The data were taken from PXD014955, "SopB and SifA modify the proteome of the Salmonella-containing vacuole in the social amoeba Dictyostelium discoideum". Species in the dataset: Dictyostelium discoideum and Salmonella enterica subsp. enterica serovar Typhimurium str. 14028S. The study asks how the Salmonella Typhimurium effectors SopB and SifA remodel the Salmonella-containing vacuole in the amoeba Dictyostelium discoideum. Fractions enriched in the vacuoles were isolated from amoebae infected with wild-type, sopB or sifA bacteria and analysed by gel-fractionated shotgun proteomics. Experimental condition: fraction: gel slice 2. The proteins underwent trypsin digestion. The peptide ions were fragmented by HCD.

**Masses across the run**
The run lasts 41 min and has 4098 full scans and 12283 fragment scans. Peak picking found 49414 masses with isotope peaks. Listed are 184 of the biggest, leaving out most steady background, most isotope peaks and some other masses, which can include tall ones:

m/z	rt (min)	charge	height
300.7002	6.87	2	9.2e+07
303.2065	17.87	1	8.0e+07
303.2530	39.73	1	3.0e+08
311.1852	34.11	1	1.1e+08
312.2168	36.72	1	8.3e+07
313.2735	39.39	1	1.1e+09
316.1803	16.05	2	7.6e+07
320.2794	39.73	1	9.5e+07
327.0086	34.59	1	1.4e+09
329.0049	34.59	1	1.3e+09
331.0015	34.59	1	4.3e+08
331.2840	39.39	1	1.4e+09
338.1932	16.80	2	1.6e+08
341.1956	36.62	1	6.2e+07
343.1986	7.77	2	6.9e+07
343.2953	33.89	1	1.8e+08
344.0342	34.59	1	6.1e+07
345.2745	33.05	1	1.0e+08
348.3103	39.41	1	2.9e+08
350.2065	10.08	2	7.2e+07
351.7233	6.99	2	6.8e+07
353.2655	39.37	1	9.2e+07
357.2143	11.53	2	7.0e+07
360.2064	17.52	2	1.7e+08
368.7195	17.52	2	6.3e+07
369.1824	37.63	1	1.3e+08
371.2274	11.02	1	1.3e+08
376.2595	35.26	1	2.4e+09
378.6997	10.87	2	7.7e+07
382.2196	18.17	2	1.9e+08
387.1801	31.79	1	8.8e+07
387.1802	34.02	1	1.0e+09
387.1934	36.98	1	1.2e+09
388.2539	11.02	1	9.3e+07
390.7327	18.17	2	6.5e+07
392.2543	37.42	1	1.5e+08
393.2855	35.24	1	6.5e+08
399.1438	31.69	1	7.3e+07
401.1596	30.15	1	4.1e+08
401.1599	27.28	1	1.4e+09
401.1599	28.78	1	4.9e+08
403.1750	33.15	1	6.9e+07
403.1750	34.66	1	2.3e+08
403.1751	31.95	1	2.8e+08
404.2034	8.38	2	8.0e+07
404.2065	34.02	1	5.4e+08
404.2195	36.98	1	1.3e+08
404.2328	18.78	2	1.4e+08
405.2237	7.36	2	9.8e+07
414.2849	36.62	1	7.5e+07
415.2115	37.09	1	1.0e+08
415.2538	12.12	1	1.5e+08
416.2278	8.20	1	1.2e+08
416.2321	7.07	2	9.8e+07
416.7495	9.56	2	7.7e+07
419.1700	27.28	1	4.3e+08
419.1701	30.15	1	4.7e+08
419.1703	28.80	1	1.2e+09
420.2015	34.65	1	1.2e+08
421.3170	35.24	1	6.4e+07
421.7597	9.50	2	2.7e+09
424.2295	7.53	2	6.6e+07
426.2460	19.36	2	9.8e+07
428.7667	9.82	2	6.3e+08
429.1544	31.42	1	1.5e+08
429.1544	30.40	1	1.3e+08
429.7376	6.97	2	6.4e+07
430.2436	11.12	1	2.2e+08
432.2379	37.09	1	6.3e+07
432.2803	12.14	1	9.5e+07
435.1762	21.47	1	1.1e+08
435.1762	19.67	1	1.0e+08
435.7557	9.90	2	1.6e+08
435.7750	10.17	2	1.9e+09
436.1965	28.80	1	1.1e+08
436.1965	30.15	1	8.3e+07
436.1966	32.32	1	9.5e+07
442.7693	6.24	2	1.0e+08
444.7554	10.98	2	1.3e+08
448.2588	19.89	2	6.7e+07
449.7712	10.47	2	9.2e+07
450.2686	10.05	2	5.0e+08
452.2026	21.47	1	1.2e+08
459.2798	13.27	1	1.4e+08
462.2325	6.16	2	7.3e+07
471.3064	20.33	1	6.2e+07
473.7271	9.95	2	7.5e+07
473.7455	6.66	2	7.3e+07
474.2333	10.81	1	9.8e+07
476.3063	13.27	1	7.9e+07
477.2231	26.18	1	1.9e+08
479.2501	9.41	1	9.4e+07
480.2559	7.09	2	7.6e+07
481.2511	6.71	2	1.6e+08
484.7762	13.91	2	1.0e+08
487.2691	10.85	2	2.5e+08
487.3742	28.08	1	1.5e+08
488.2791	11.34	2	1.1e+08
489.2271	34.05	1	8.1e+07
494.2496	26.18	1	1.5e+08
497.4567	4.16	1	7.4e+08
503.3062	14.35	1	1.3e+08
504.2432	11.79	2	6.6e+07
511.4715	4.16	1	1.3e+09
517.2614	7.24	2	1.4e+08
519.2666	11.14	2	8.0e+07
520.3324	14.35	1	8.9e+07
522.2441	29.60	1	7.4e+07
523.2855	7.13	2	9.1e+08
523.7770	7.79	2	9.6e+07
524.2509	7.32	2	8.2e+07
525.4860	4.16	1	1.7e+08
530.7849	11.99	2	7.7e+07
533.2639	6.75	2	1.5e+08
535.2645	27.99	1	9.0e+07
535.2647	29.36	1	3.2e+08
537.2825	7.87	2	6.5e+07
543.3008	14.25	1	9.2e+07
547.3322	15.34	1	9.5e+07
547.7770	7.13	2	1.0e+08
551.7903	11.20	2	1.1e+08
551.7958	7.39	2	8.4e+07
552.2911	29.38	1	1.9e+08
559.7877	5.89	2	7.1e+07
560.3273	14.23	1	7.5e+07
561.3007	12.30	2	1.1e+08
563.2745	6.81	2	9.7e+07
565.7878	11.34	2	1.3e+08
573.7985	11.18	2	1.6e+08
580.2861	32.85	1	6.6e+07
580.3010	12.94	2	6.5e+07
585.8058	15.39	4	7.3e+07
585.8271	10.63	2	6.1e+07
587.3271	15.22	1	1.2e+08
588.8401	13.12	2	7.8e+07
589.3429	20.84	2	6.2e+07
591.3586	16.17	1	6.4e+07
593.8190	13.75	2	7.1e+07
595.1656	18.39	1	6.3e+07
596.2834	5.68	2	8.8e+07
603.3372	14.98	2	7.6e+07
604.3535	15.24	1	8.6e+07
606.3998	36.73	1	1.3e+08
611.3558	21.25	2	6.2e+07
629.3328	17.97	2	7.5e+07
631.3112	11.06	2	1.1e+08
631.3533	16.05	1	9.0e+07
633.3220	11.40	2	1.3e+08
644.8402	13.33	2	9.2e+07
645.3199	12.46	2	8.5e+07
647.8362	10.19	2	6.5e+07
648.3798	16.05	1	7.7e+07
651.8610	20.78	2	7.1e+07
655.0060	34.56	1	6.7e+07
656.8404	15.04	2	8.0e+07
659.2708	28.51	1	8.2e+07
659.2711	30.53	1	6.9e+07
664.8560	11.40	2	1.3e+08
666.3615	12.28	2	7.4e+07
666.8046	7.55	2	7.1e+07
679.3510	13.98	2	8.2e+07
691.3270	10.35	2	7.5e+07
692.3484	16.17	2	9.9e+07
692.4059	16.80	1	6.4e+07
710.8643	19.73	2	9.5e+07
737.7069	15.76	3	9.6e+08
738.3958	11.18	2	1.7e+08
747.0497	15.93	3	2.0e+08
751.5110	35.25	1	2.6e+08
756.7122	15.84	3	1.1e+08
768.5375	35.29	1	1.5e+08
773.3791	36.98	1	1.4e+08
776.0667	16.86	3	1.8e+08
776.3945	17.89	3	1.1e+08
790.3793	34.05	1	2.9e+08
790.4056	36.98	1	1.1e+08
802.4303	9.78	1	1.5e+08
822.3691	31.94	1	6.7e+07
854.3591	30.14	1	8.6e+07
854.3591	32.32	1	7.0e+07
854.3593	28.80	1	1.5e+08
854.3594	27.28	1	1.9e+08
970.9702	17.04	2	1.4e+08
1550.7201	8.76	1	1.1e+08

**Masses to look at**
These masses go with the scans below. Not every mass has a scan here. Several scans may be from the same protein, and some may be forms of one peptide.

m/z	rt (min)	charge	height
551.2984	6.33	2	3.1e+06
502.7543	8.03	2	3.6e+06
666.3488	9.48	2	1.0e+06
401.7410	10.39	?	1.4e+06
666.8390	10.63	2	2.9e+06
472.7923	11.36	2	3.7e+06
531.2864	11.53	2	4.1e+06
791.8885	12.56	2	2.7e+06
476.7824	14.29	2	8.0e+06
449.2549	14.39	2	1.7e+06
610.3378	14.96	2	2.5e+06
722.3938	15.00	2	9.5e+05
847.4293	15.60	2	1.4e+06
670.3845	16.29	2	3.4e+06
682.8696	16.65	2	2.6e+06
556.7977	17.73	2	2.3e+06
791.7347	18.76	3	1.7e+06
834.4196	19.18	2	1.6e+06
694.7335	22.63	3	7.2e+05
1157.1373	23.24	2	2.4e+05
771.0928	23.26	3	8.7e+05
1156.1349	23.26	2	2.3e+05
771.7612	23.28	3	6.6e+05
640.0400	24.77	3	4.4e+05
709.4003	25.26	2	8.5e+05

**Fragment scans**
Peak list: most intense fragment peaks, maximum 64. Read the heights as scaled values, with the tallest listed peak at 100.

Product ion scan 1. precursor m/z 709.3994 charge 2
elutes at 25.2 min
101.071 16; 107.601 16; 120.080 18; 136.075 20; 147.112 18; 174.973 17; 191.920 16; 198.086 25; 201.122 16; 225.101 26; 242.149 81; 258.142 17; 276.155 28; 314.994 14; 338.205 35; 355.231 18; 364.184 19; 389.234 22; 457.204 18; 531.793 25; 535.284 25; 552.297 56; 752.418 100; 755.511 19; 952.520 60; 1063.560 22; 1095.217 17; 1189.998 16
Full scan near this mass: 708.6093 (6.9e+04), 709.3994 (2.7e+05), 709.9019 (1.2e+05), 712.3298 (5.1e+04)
Proposed sequence: (pyro)-QILQSISIYLEK
Estimated confidence: very strong, 99%
Identified fragments:
101.071	imm Q
136.075	imm Y
147.112	y1+
201.122	internal SI
242.149	internal LQ
258.142	y2-H2O+
276.155	y2+
338.205	b3+
355.231	internal ILQ
364.184	internal SIY
389.234	y3+
531.793	y9-H2O++
535.284	b5-H2O+
552.297	y4+
752.418	y6+
952.520	y8+
1063.560	y9-NH3+

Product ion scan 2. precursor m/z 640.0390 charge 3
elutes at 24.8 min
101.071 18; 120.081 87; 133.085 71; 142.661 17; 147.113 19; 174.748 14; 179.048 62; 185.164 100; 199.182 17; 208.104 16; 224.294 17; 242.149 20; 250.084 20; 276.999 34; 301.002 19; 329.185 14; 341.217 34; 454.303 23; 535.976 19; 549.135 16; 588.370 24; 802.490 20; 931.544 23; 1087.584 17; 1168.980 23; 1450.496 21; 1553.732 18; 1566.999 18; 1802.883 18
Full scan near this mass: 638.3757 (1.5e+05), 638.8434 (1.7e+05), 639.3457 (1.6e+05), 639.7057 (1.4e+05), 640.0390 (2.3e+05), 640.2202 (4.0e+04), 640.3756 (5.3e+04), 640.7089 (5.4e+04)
Proposed sequence: VIQIINGFTETINTILK picked at isotope +1
Estimated confidence: moderate, 80%
Alternatives: VIQIIN(deam)GFTETINTILK (very weak, 10%)
The extra dalton could be deamidation or an isotope peak.
Identified fragments, assuming the first:
101.071	imm Q
120.081	imm F
147.113	y1+
185.164	a2+
242.149	internal IQ
341.217	b3+
454.303	b4+
588.370	y5+
802.490	y7+
931.544	y8+

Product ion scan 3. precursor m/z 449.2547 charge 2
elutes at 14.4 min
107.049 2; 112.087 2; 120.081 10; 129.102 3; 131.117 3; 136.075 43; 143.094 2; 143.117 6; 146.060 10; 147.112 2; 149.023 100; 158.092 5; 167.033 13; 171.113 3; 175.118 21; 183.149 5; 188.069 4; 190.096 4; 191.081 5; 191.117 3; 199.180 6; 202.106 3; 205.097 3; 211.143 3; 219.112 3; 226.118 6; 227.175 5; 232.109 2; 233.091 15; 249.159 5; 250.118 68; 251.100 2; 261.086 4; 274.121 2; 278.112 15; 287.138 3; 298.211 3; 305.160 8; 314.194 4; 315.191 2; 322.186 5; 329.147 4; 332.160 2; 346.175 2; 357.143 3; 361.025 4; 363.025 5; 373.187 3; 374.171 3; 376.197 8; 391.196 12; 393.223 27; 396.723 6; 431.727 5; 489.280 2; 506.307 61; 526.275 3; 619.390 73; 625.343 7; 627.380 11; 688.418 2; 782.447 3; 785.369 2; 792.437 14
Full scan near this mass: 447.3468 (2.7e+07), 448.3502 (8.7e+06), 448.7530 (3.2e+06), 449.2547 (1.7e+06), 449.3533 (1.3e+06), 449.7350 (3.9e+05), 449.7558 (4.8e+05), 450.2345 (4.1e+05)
Proposed sequence: NYLIAFR picked at isotope +1
Estimated confidence: very strong, 99%
Identified fragments:
112.087	imm R-NH3
120.081	imm F
136.075	imm Y
158.092	y1-NH3+
175.118	y1+
191.117	internal AF-CO
199.180	internal LI-CO
219.112	internal AF
227.175	internal LI
250.118	a2+
261.086	b2-NH3+
278.112	b2+
298.211	internal LIA
305.160	y2-NH3+
322.186	y2+
373.187	b3-H2O+
374.171	b3-NH3+
376.197	y3-NH3+
391.196	b3+
393.223	y3+
489.280	y4-NH3+
506.307	y4+
619.390	y5+
782.447	y6+

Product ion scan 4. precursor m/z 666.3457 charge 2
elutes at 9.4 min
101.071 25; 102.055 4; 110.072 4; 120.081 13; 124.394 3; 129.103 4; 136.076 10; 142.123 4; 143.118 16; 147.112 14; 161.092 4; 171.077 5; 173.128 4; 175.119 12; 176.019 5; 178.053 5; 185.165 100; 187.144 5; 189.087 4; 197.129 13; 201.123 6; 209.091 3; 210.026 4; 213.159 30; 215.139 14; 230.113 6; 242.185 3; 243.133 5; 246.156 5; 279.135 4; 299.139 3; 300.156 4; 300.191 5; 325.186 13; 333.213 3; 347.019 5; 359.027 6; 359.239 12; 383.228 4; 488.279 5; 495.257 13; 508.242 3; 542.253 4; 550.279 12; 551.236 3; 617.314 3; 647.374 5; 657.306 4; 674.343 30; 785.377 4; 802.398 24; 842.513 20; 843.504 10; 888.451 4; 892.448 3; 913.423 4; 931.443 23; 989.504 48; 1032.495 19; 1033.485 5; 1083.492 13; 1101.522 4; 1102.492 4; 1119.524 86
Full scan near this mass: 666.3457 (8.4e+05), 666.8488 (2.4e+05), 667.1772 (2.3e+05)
Proposed sequence: VISTEQGEELAR
Estimated confidence: very strong, 99%
Identified fragments:
101.071	imm Q
102.055	imm E
161.092	internal ST-CO
171.077	internal ST-H2O
173.128	internal IS-CO
175.119	y1+
185.165	a2+
189.087	internal ST
201.123	internal IS
213.159	b2+
215.139	internal EL-CO
243.133	internal EL
246.156	y2+
300.191	b3+
359.239	y3+
383.228	b4-H2O+
488.279	y4+
508.242	y9-NH3++
674.343	y6+
785.377	y7-NH3+
802.398	y7+
913.423	y8-H2O+
931.443	y8+
1032.495	y9+
1101.522	y10-H2O+
1102.492	y10-NH3+
1119.524	y10+

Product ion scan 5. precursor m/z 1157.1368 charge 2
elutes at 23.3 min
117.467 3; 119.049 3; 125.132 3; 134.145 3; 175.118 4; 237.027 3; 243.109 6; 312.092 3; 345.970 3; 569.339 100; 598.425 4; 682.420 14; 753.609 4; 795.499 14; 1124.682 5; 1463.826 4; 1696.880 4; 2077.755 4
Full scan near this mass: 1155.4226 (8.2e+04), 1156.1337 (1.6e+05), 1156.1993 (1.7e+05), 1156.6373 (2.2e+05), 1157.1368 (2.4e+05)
Proposed sequence: LFNQLTNEDLQSIILPPLSR picked at isotope +2
Estimated confidence: weak, 55%
Identified fragments:
175.118	y1+
243.109	internal NQ
569.339	y5+
682.420	y6+
795.499	y7+
1463.826	y13-NH3+

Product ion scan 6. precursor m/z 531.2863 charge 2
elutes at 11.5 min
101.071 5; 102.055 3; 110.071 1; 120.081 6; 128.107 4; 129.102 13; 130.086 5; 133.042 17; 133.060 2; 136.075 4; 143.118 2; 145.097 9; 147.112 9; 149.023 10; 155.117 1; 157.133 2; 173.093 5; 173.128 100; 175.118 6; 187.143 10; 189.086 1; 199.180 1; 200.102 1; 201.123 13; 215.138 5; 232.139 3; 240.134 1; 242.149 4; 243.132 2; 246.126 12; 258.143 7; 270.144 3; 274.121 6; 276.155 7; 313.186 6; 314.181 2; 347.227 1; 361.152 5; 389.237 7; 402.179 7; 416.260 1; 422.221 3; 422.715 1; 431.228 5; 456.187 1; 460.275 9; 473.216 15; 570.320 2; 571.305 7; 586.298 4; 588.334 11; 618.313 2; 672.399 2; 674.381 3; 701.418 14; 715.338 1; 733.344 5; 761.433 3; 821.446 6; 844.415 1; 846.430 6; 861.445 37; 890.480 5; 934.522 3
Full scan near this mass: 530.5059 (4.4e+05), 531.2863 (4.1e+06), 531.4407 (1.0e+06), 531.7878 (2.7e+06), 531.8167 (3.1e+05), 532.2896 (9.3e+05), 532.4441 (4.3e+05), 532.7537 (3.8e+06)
Proposed sequence: SIC(cam)LQAIEK
Estimated confidence: very strong, 99%
Identified fragments:
101.071	imm Q
102.055	imm E
129.102	y1-H2O+
130.086	y1-NH3+
133.042	imm C(cam)
147.112	y1+
173.128	a2+
200.102	internal QA
201.123	b2+
215.138	internal IE-CO
242.149	internal LQ
243.132	internal IE
246.126	internal IC(cam)-CO
258.143	y2-H2O+
274.121	internal IC(cam)
276.155	y2+
313.186	internal LQA
361.152	b3+
389.237	y3+
402.179	internal C(cam)LQ
422.221	y7-H2O++
422.715	y7-NH3++
431.228	y7++
460.275	y4+
473.216	internal C(cam)LQA
570.320	y5-H2O+
571.305	y5-NH3+
588.334	y5+
701.418	y6+
844.415	y7-NH3+
861.445	y7+

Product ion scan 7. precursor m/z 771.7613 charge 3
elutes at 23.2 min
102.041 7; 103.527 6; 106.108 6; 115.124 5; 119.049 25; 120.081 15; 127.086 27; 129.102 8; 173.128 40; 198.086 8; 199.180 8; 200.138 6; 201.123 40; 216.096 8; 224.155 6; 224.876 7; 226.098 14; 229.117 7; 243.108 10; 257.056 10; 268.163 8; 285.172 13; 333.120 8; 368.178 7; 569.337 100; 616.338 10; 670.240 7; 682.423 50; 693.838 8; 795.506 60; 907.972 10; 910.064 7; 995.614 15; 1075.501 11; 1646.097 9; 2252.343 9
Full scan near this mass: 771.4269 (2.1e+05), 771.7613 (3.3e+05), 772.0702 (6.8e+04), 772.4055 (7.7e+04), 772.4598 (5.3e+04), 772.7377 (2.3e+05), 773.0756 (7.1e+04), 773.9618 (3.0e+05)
Proposed sequence: LFNQLTNEDLQSIILPPLSR picked at isotope +2
Estimated confidence: strong, 90%
Identified fragments:
120.081	imm F
173.128	internal SI-CO
198.086	internal TN-H2O
201.123	internal SI
216.096	internal TN
229.117	internal DL
243.108	internal NQ
285.172	y5++
569.337	y5+
616.338	b5+
682.423	y6+
795.506	y7+
995.614	y9+
1075.501	b9+

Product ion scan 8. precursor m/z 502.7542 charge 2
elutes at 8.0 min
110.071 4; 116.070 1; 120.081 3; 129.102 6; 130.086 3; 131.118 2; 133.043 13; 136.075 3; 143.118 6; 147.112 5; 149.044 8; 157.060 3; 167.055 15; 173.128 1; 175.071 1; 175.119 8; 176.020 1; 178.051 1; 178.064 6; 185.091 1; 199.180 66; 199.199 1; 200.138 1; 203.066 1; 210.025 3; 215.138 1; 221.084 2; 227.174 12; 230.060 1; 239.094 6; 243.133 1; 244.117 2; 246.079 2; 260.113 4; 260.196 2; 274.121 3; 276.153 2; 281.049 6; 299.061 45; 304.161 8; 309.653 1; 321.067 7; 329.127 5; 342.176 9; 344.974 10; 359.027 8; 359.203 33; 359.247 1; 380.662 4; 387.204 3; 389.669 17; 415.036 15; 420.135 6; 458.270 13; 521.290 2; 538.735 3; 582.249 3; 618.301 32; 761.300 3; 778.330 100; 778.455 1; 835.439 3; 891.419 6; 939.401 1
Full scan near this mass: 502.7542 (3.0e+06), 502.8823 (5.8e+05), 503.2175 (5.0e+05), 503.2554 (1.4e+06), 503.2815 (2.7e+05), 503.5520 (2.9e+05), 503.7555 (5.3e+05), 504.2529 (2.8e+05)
Proposed sequence: LIC(cam)C(cam)VPSR
Estimated confidence: very strong, 99%
Identified fragments:
133.043	imm C(cam)
175.119	y1+
185.091	internal PS
199.180	a2+
227.174	b2+
274.121	internal IC(cam)
309.653	y5++
321.067	internal C(cam)C(cam)
342.176	y3-NH3+
359.203	y3+
380.662	y6-H2O++
387.204	b3+
389.669	y6++
420.135	internal C(cam)C(cam)V
458.270	y4+
618.301	y5+
761.300	y6-NH3+
778.330	y6+
891.419	y7+

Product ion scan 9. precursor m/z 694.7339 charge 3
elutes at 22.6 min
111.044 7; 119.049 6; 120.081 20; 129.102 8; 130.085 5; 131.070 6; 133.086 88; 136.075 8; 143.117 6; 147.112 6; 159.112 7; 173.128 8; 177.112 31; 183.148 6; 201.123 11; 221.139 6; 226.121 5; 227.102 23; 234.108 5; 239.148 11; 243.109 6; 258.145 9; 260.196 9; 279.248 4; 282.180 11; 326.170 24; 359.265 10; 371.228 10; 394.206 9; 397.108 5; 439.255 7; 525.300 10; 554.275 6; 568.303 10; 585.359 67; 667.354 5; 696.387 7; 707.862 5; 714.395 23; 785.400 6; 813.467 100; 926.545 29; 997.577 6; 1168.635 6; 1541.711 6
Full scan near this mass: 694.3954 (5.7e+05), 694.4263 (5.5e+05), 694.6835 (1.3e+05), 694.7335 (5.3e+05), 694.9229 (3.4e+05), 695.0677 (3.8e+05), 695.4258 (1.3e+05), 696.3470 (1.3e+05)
Proposed sequence: ISVATALSGLGNAIVEPEVLK picked at isotope +1
Estimated confidence: very strong, 99%
Identified fragments:
129.102	y1-H2O+
130.085	y1-NH3+
147.112	y1+
173.128	a2+
201.123	b2+
227.102	internal EP
243.109	internal GNA
258.145	internal SVA
260.196	y2+
282.180	b3-H2O+
326.170	internal VEP
359.265	y3+
371.228	b4+
439.255	internal IVEP
525.300	b6-H2O+
585.359	y5+
696.387	y6-H2O+
714.395	y6+
813.467	y7+
926.545	y8+
997.577	y9+

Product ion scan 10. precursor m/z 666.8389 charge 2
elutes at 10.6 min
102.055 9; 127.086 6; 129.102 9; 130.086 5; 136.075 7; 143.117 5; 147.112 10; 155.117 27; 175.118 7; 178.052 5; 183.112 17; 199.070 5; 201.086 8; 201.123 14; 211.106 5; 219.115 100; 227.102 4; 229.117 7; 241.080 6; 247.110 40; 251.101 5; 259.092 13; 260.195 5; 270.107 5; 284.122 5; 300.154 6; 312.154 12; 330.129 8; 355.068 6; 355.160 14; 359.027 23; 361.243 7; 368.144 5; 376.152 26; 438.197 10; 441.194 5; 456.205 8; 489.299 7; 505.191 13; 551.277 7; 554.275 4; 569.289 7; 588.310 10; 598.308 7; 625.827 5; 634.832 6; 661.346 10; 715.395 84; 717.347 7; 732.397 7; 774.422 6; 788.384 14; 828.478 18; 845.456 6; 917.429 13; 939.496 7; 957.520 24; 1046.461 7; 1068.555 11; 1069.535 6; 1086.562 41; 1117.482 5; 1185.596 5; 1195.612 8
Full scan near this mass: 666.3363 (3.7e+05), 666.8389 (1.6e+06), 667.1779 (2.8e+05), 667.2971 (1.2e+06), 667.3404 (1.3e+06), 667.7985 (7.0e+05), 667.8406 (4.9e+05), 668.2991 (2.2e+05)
Proposed sequence: M(ox)VEELPEQTIK
Estimated confidence: very strong, 99%
Identified fragments:
102.055	imm E
129.102	y1-H2O+
130.086	y1-NH3+
147.112	y1+
183.112	b2-CH4SO+
201.123	internal VE-CO
211.106	internal VE-H2O
219.115	a2+
227.102	internal PE
229.117	internal VE
241.080	internal EE-H2O
247.110	b2+
259.092	internal EE
260.195	y2+
312.154	b3-CH4SO+
355.160	internal PEQ
361.243	y3+
376.152	b3+
441.194	b4-CH4SO+
456.205	internal PEQT
489.299	y4+
505.191	b4+
569.289	internal PEQTI
634.832	precursor-CH4SO++
715.395	y6+
828.478	y7+
957.520	y8+
1068.555	y9-H2O+
1069.535	y9-NH3+
1086.562	y9+

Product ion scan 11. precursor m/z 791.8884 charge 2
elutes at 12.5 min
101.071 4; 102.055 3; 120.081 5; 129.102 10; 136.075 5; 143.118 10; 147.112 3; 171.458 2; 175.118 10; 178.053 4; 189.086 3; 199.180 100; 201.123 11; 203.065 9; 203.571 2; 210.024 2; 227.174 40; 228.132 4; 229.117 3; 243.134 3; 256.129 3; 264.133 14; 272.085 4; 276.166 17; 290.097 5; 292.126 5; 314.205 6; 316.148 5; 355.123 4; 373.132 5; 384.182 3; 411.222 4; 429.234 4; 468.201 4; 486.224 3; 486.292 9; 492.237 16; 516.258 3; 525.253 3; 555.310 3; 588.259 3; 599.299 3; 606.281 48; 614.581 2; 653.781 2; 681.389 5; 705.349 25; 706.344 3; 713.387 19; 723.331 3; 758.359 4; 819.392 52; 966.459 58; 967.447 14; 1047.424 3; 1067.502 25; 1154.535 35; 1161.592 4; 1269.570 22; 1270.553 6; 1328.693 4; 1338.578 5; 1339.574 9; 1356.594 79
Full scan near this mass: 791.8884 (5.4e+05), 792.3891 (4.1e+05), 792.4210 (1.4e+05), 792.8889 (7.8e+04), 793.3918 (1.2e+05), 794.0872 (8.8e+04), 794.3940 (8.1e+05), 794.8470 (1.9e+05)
Proposed sequence: LLSDSTFNVNSETR
Estimated confidence: very strong, 99%
Identified fragments:
102.055	imm E
120.081	imm F
175.118	y1+
189.086	internal ST
199.180	a2+
201.123	internal LS
203.065	internal SD
227.174	b2+
272.085	internal SDS-H2O
276.166	y2+
290.097	internal SDS
314.205	b3+
316.148	internal LSD
411.222	b4-H2O+
429.234	b4+
492.237	y4+
516.258	b5+
525.253	y9-H2O++
599.299	b6-H2O+
606.281	y5+
705.349	y6+
819.392	y7+
966.459	y8+
1067.502	y9+
1154.535	y10+
1269.570	y11+
1338.578	y12-H2O+
1339.574	y12-NH3+
1356.594	y12+

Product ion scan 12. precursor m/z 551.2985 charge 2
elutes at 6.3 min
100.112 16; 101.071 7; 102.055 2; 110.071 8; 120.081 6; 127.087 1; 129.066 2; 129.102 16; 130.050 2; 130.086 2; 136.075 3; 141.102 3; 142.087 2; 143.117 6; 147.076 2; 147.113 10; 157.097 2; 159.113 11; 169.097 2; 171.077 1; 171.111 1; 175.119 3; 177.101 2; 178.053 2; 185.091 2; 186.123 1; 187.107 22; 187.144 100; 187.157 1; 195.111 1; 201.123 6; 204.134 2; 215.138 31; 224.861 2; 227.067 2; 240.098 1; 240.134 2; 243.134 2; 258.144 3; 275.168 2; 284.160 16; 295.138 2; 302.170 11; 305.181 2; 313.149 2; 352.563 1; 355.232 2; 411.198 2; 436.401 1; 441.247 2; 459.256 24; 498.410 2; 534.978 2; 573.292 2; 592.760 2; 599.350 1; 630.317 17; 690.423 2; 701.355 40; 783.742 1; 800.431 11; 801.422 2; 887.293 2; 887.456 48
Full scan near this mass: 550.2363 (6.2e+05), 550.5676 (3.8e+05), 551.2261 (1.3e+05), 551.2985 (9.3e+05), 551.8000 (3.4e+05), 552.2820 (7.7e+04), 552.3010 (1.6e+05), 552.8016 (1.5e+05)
Proposed sequence: TLSVAGNPSQK
Estimated confidence: very strong, 99%
Identified fragments:
101.071	imm Q
129.066	internal AG
129.102	y1-H2O+
130.086	y1-NH3+
143.117	internal VA-CO
147.113	y1+
157.097	internal PS-CO
159.113	internal SV-CO
169.097	internal SV-H2O
171.111	internal VA
185.091	internal PS
187.107	internal SV
187.144	a2+
201.123	internal LS
215.138	b2+
258.144	y2-NH3+
275.168	y2+
284.160	b3-H2O+
295.138	internal PSQ-H2O
302.170	b3+
313.149	internal PSQ
441.247	y4-H2O+
459.256	y4+
573.292	y5+
630.317	y6+
701.355	y7+
800.431	y8+
887.456	y9+

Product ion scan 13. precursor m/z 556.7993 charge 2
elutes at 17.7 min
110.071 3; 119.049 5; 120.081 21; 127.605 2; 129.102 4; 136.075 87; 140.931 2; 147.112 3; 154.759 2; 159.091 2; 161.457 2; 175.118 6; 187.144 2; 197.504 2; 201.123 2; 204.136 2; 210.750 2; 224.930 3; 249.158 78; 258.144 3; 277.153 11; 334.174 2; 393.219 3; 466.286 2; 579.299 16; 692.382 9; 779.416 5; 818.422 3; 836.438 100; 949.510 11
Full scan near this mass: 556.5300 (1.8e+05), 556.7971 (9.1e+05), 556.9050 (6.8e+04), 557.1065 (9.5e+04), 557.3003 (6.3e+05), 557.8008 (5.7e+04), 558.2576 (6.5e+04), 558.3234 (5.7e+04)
Proposed sequence: YIGSLWFAR
Estimated confidence: very strong, 99%
Identified fragments:
120.081	imm F
136.075	imm Y
159.091	imm W
175.118	y1+
201.123	internal SL
249.158	a2+
258.144	internal IGS
277.153	b2+
334.174	b3+
393.219	y3+
579.299	y4+
692.382	y5+
779.416	y6+
818.422	y7-H2O+
836.438	y7+
949.510	y8+

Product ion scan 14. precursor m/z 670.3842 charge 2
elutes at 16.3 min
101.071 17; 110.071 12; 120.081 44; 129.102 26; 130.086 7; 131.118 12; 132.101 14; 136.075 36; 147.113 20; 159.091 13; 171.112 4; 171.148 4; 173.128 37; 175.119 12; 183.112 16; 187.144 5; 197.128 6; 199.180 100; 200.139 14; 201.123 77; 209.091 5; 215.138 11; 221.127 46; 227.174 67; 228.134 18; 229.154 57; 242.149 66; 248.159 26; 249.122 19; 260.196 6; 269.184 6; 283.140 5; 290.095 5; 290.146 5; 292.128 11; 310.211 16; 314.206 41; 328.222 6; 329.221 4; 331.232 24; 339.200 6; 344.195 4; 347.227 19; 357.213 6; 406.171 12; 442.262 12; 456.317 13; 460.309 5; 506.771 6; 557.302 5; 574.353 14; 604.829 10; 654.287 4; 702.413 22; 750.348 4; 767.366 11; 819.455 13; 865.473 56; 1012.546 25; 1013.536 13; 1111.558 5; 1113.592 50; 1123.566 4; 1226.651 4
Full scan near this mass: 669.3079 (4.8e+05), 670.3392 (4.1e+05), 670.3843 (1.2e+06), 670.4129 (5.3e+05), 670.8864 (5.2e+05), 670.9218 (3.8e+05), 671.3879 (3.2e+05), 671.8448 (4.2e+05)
Proposed sequence: ILTFYQNIVTK
Estimated confidence: very strong, 99%
Identified fragments:
101.071	imm Q
120.081	imm F
129.102	y1-H2O+
130.086	y1-NH3+
136.075	imm Y
147.113	y1+
173.128	internal VT-CO
183.112	internal VT-H2O
187.144	internal LT-CO
197.128	internal LT-H2O
199.180	a2+
200.139	internal NI-CO
201.123	internal VT
215.138	internal LT
221.127	internal TF-CO
227.174	b2+
228.134	internal NI
248.159	y2+
249.122	internal TF
292.128	internal YQ
310.211	b3-H2O+
314.206	internal IVT
328.222	b3+
329.221	y3-H2O+
347.227	y3+
406.171	internal YQN
460.309	y4+
506.771	y8++
557.302	y9++
574.353	y5+
604.829	y10-H2O++
702.413	y6+
865.473	y7+
1012.546	y8+
1113.592	y9+

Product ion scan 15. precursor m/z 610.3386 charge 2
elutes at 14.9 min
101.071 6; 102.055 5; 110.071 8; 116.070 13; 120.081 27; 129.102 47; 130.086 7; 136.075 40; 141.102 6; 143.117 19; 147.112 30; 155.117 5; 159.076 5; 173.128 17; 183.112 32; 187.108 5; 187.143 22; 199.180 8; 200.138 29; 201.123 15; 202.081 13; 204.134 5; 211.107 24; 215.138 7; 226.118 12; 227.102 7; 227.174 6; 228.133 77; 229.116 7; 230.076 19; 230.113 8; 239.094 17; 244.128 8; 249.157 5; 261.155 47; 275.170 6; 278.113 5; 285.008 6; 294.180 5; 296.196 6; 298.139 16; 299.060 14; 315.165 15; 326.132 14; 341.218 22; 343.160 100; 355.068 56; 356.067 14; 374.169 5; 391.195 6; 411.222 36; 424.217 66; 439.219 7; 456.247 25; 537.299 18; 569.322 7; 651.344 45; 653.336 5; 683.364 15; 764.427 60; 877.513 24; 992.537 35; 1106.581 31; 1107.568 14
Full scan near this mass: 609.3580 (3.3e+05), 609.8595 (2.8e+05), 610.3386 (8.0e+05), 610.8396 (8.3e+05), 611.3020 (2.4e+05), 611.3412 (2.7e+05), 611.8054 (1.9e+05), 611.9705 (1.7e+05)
Proposed sequence: INDLLNIYNK
Estimated confidence: very strong, 99%
Identified fragments:
129.102	y1-H2O+
130.086	y1-NH3+
136.075	imm Y
147.112	y1+
199.180	internal LL-CO
200.138	a2+
201.123	internal DL-CO
202.081	internal ND-CO
211.107	b2-NH3+
227.174	internal LL
228.133	b2+
229.116	internal DL
230.076	internal ND
244.128	y2-NH3+
261.155	y2+
278.113	internal YN
315.165	a3+
326.132	b3-NH3+
341.218	internal LLN
343.160	b3+
391.195	internal NIY
424.217	y3+
439.219	b4-NH3+
456.247	b4+
537.299	y4+
569.322	b5+
651.344	y5+
683.364	b6+
764.427	y6+
877.513	y7+
992.537	y8+
1106.581	y9+

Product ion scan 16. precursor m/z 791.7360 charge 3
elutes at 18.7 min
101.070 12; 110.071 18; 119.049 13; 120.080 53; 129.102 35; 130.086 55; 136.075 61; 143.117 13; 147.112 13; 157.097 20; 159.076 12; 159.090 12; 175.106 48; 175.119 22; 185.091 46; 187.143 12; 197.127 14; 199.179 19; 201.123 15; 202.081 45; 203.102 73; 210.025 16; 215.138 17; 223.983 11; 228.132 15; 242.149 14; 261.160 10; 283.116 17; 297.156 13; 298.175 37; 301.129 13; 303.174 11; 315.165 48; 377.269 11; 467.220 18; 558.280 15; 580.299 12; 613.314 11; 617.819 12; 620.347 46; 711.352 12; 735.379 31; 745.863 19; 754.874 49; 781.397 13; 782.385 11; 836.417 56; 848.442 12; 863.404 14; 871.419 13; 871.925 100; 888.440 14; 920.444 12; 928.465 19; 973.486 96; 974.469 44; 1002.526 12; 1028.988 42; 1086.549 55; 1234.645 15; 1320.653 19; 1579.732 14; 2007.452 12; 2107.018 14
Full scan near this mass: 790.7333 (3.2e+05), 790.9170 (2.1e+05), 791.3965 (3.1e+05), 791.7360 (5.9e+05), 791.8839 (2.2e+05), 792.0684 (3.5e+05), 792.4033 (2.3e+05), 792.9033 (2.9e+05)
Proposed sequence: TTISNLYASTSFLHTDGFIQR picked at isotope +1
Estimated confidence: very strong, 99%
Identified fragments:
101.070	imm Q
110.071	imm H
120.080	imm F
136.075	imm Y
159.076	internal AS
175.106	a2+
175.119	y1+
185.091	b2-H2O+
187.143	internal TI-CO
197.127	internal TI-H2O
201.123	internal IS
202.081	internal SN
203.102	b2+
215.138	internal TI
228.132	internal NL
242.149	internal IQ
261.160	internal FL
297.156	internal ISN-H2O
298.175	b3-H2O+
303.174	y2+
315.165	internal ISN
467.220	internal LHTD
613.314	b6-NH3+
620.347	y5+
711.352	y12++
735.379	y6+
745.863	y13-H2O++
754.874	y13++
781.397	y14-H2O++
836.417	y7+
863.404	y15-NH3++
871.925	y15++
928.465	y16++
973.486	y8+
1028.988	y18++
1086.549	y9+
1320.653	y11+

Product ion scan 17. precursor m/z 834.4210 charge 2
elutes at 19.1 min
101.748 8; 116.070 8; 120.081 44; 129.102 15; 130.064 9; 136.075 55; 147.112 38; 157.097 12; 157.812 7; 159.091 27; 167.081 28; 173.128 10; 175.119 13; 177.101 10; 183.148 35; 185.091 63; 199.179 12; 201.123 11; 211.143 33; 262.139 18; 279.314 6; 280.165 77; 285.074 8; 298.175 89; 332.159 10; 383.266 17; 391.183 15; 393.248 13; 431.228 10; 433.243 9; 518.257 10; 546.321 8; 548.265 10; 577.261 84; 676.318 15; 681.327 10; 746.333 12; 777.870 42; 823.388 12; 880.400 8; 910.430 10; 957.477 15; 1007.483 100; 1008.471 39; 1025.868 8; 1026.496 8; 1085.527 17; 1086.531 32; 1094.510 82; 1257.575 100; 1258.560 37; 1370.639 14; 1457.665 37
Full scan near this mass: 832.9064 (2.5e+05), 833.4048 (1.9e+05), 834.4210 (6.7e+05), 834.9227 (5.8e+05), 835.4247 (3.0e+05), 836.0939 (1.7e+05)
Proposed sequence: IPSIYSPSFVWEDK
Estimated confidence: very strong, 99%
Identified fragments:
120.081	imm F
129.102	y1-H2O+
136.075	imm Y
147.112	y1+
157.097	internal PS-CO
159.091	imm W
167.081	internal PS-H2O
173.128	internal SI-CO
183.148	a2+
185.091	internal PS
201.123	internal SI
211.143	b2+
262.139	y2+
280.165	b3-H2O+
298.175	b3+
332.159	internal PSF
391.183	y3+
393.248	b4-H2O+
431.228	internal PSFV
577.261	y4+
676.318	y5+
777.870	y13++
823.388	y6+
910.430	y7+
1007.483	y8+
1094.510	y9+
1257.575	y10+
1370.639	y11+

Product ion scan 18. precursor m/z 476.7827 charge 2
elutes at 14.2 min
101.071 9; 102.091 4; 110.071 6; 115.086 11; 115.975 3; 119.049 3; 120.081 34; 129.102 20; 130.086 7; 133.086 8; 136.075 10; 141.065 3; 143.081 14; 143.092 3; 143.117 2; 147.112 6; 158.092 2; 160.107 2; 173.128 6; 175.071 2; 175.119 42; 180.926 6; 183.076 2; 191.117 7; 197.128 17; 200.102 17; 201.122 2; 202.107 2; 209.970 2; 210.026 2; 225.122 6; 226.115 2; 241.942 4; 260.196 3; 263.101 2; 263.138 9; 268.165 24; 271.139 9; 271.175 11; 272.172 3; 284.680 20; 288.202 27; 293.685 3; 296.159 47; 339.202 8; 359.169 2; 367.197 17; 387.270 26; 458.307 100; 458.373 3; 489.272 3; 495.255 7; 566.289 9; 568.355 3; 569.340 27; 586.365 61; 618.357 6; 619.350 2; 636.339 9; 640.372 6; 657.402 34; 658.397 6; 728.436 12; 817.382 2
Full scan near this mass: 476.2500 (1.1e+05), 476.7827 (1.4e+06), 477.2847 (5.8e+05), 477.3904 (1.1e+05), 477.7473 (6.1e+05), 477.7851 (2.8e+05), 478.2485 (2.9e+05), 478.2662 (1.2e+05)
Proposed sequence: (pyro)-QLAAQAVIR
Estimated confidence: very strong, 99%
Identified fragments:
101.071	imm Q
115.086	internal AA-CO
143.081	internal AA
158.092	y1-NH3+
175.119	y1+
197.128	a2+
200.102	internal AQ
225.122	b2+
268.165	a3+
271.139	internal AAQ
271.175	y2-NH3+
288.202	y2+
293.685	y5++
296.159	b3+
339.202	a4+
367.197	b4+
387.270	y3+
458.307	y4+
495.255	b5+
566.289	b6+
569.340	y5-NH3+
586.365	y5+
640.372	y6-NH3+
657.402	y6+
728.436	y7+

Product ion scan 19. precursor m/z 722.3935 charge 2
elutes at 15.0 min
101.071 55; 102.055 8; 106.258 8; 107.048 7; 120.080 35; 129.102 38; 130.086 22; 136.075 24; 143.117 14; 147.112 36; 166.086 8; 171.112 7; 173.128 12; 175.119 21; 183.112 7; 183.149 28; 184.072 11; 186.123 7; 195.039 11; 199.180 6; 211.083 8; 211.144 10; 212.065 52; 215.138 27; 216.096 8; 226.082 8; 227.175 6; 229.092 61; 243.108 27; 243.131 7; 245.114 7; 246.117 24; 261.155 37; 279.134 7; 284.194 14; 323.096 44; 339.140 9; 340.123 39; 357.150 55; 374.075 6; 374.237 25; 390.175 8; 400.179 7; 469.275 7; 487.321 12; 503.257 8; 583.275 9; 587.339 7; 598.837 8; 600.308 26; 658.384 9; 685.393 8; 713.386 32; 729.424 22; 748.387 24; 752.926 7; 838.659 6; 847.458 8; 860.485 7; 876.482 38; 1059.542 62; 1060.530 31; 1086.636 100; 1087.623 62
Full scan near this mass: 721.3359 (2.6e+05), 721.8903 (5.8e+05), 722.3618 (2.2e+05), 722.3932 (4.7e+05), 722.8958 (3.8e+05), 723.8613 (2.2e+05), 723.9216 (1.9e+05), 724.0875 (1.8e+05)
Proposed sequence: NNQPIFNQILNK picked at isotope +1
Estimated confidence: very strong, 99%
Identified fragments:
101.071	imm Q
120.080	imm F
129.102	y1-H2O+
130.086	y1-NH3+
147.112	y1+
183.149	internal PI-CO
199.180	internal IL-CO
211.083	b2-H2O+
211.144	internal PI
212.065	b2-NH3+
227.175	internal IL
229.092	b2+
243.108	internal NQ
261.155	y2+
339.140	b3-H2O+
340.123	b3-NH3+
357.150	b3+
374.237	y3+
390.175	internal FNQ
469.275	internal NQIL
487.321	y4+
503.257	internal IFNQ
600.308	internal PIFNQ
729.424	y6+
876.482	y7+
1086.636	y9+

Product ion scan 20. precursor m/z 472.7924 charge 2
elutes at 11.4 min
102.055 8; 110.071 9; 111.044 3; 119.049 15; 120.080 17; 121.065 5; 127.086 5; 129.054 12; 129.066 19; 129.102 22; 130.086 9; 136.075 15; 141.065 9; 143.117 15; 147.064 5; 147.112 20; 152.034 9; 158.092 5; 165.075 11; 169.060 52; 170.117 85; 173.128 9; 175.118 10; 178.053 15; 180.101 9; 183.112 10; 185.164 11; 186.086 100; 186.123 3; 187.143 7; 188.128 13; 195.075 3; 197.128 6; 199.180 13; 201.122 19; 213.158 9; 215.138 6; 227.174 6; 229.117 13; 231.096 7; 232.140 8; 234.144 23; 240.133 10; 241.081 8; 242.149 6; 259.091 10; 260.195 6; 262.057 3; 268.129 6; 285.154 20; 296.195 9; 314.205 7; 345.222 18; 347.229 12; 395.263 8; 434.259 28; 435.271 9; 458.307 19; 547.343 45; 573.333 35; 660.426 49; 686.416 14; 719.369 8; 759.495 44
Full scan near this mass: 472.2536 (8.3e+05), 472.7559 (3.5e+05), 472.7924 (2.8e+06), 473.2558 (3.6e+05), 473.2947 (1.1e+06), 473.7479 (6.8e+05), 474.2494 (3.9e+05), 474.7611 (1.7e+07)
Proposed sequence: GQVILSLSK
Estimated confidence: very strong, 99%
Identified fragments:
129.102	y1-H2O+
130.086	y1-NH3+
147.112	y1+
158.092	a2+
169.060	b2-NH3+
173.128	internal LS-CO
183.112	internal LS-H2O
185.164	internal VI-CO
186.086	b2+
199.180	internal IL-CO
201.122	internal LS
213.158	internal VI
227.174	internal IL
234.144	y2+
268.129	b3-NH3+
285.154	b3+
296.195	internal ILS-H2O
314.205	internal ILS
347.229	y3+
434.259	y4+
435.271	y8-H2O++
547.343	y5+
660.426	y6+
759.495	y7+

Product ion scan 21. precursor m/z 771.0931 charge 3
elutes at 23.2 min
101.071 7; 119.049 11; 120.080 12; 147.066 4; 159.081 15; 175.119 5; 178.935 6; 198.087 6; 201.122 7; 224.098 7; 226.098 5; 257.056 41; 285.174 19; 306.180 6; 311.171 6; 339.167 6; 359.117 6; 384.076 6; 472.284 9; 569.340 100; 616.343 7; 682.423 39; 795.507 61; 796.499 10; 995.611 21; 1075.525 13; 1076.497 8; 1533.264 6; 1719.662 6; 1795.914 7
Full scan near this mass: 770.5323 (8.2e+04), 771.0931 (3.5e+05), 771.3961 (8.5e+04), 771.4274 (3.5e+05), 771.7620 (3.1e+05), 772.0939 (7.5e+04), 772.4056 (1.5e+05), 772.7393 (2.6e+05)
Proposed sequence: LFNQLTNEDLQSIILPPLSR
Estimated confidence: strong, 90%
Identified fragments:
101.071	imm Q
120.080	imm F
175.119	y1+
201.122	internal SI
285.174	y5++
359.117	internal NED
472.284	y4+
569.340	y5+
616.343	b5+
682.423	y6+
795.507	y7+
995.611	y9+

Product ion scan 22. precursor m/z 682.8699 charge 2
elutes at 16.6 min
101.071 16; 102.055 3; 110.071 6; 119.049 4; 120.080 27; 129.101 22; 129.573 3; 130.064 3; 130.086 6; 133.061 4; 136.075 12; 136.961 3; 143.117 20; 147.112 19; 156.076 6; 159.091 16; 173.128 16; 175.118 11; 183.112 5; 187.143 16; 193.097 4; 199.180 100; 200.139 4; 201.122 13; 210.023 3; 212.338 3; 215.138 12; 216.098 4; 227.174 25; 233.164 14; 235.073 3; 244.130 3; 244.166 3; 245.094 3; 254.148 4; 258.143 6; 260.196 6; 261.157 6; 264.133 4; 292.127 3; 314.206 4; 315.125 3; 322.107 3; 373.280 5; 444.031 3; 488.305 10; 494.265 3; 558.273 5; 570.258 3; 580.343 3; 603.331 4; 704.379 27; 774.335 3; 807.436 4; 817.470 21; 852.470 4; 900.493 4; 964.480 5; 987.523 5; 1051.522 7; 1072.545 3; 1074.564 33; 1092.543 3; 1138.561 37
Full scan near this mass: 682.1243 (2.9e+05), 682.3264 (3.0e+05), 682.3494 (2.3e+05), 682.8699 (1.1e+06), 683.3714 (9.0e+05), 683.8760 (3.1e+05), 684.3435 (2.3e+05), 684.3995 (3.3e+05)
Proposed sequence: LISSM(ox)ITDDLLK
Estimated confidence: very strong, 99%
Identified fragments:
129.101	y1-H2O+
130.086	y1-NH3+
147.112	y1+
173.128	internal IS-CO
183.112	internal IS-H2O
187.143	internal IT-CO
199.180	a2+
201.122	internal IS
215.138	internal IT
227.174	b2+
235.073	internal SM(ox)
260.196	y2+
314.206	b3+
322.107	internal SSM(ox)
373.280	y3+
488.305	y4+
603.331	y5+
704.379	y6+
817.470	y7+
900.493	y8-CH4SO+
1051.522	y9+
1074.564	y10-CH4SO+
1138.561	y10+

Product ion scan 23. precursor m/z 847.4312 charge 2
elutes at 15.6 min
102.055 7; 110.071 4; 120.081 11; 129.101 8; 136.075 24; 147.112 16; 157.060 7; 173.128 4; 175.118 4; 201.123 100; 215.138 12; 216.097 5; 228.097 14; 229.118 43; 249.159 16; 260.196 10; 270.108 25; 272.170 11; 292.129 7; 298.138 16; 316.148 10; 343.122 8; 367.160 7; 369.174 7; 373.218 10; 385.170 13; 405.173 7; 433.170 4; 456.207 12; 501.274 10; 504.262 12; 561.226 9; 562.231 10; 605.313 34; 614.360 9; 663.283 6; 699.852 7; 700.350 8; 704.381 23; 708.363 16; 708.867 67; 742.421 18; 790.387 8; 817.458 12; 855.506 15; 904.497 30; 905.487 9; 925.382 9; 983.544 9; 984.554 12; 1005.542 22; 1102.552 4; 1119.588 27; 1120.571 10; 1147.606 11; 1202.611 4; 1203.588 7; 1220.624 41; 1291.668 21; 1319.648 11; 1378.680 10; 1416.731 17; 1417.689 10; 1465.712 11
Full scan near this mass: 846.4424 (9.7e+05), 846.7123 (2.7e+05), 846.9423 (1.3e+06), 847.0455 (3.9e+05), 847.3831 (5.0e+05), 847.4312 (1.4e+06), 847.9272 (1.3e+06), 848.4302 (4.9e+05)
Proposed sequence: DISSATNTSLVTDELK
Estimated confidence: very strong, 99%
Identified fragments:
102.055	imm E
129.101	y1-H2O+
147.112	y1+
201.123	a2+
216.097	internal TN
229.118	b2+
260.196	y2+
298.138	b3-H2O+
316.148	b3+
385.170	b4-H2O+
456.207	b5-H2O+
504.262	y4+
605.313	y5+
704.381	y6+
817.458	y7+
904.497	y8+
1005.542	y9+
1102.552	y10-NH3+
1119.588	y10+
1202.611	y11-H2O+
1203.588	y11-NH3+
1220.624	y11+
1291.668	y12+
1378.680	y13+
1465.712	y14+
Probably mixed in: IYPGDYQIQIQTPR (2+), giving y1+ 175.118, y2+ 272.170, y3+ 373.218, y4+ 501.274, y5+ 614.360, y6+ 742.421, y7+ 855.506, b11+ 1319.648

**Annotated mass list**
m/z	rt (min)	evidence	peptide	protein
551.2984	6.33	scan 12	TLSVAGNPSQK	gcn1
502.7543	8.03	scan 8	LIC(cam)C(cam)VPSR	gcn1
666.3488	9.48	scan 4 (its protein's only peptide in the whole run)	VISTEQGEELAR	rapA (rests on one peptide)
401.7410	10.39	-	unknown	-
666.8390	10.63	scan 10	M(ox)VEELPEQTIK	gcn1
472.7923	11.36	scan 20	GQVILSLSK	gcn1
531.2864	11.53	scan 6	SIC(cam)LQAIEK	gcn1
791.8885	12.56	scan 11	LLSDSTFNVNSETR	gcn1
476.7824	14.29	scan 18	(pyro)-QLAAQAVIR	gcn1
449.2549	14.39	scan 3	NYLIAFR picked at isotope +1	gcn1
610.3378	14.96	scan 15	INDLLNIYNK	gcn1
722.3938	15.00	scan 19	NNQPIFNQILNK picked at isotope +1	gcn1
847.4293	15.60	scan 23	DISSATNTSLVTDELK	gcn1
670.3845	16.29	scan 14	ILTFYQNIVTK	gcn1
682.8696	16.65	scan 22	LISSM(ox)ITDDLLK	gcn1
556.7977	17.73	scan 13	YIGSLWFAR	gcn1
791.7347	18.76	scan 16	TTISNLYASTSFLHTDGFIQR picked at isotope +1	gcn1
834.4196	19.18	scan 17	IPSIYSPSFVWEDK	gcn1
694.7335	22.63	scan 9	ISVATALSGLGNAIVEPEVLK picked at isotope +1	gcn1
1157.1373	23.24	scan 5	LFNQLTNEDLQSIILPPLSR picked at isotope +2 (uncertain)	gcn1, if the peptide is right
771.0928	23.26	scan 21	LFNQLTNEDLQSIILPPLSR	gcn1
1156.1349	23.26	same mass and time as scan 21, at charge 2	LFNQLTNEDLQSIILPPLSR	gcn1
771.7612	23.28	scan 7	LFNQLTNEDLQSIILPPLSR picked at isotope +2	gcn1
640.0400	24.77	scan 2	VIQIINGFTETINTILK picked at isotope +1 (uncertain)	gcn1
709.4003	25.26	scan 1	(pyro)-QILQSISIYLEK	gcn1

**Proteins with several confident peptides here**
- Scans 1, 2, 3, 6, 7, 8, 9, 10, 11, 12, 13, 14, 15, 16, 17, 18, 19, 20, 21, 22 and 23: 20 peptides of eIF-2-alpha kinase activator GCN1 (gcn1, Q54WR2). These scans cover residues 110-125, 200-211, 214-224, 257-266, 285-304, 378-400, 432-443, 463-473, 488-496, 509-525, 568-588, 703-709, 885-893, 954-961, 1107-1138, 1170-1183 and 1231-1251 of its 2667 residues. Scan 5 may belong here too.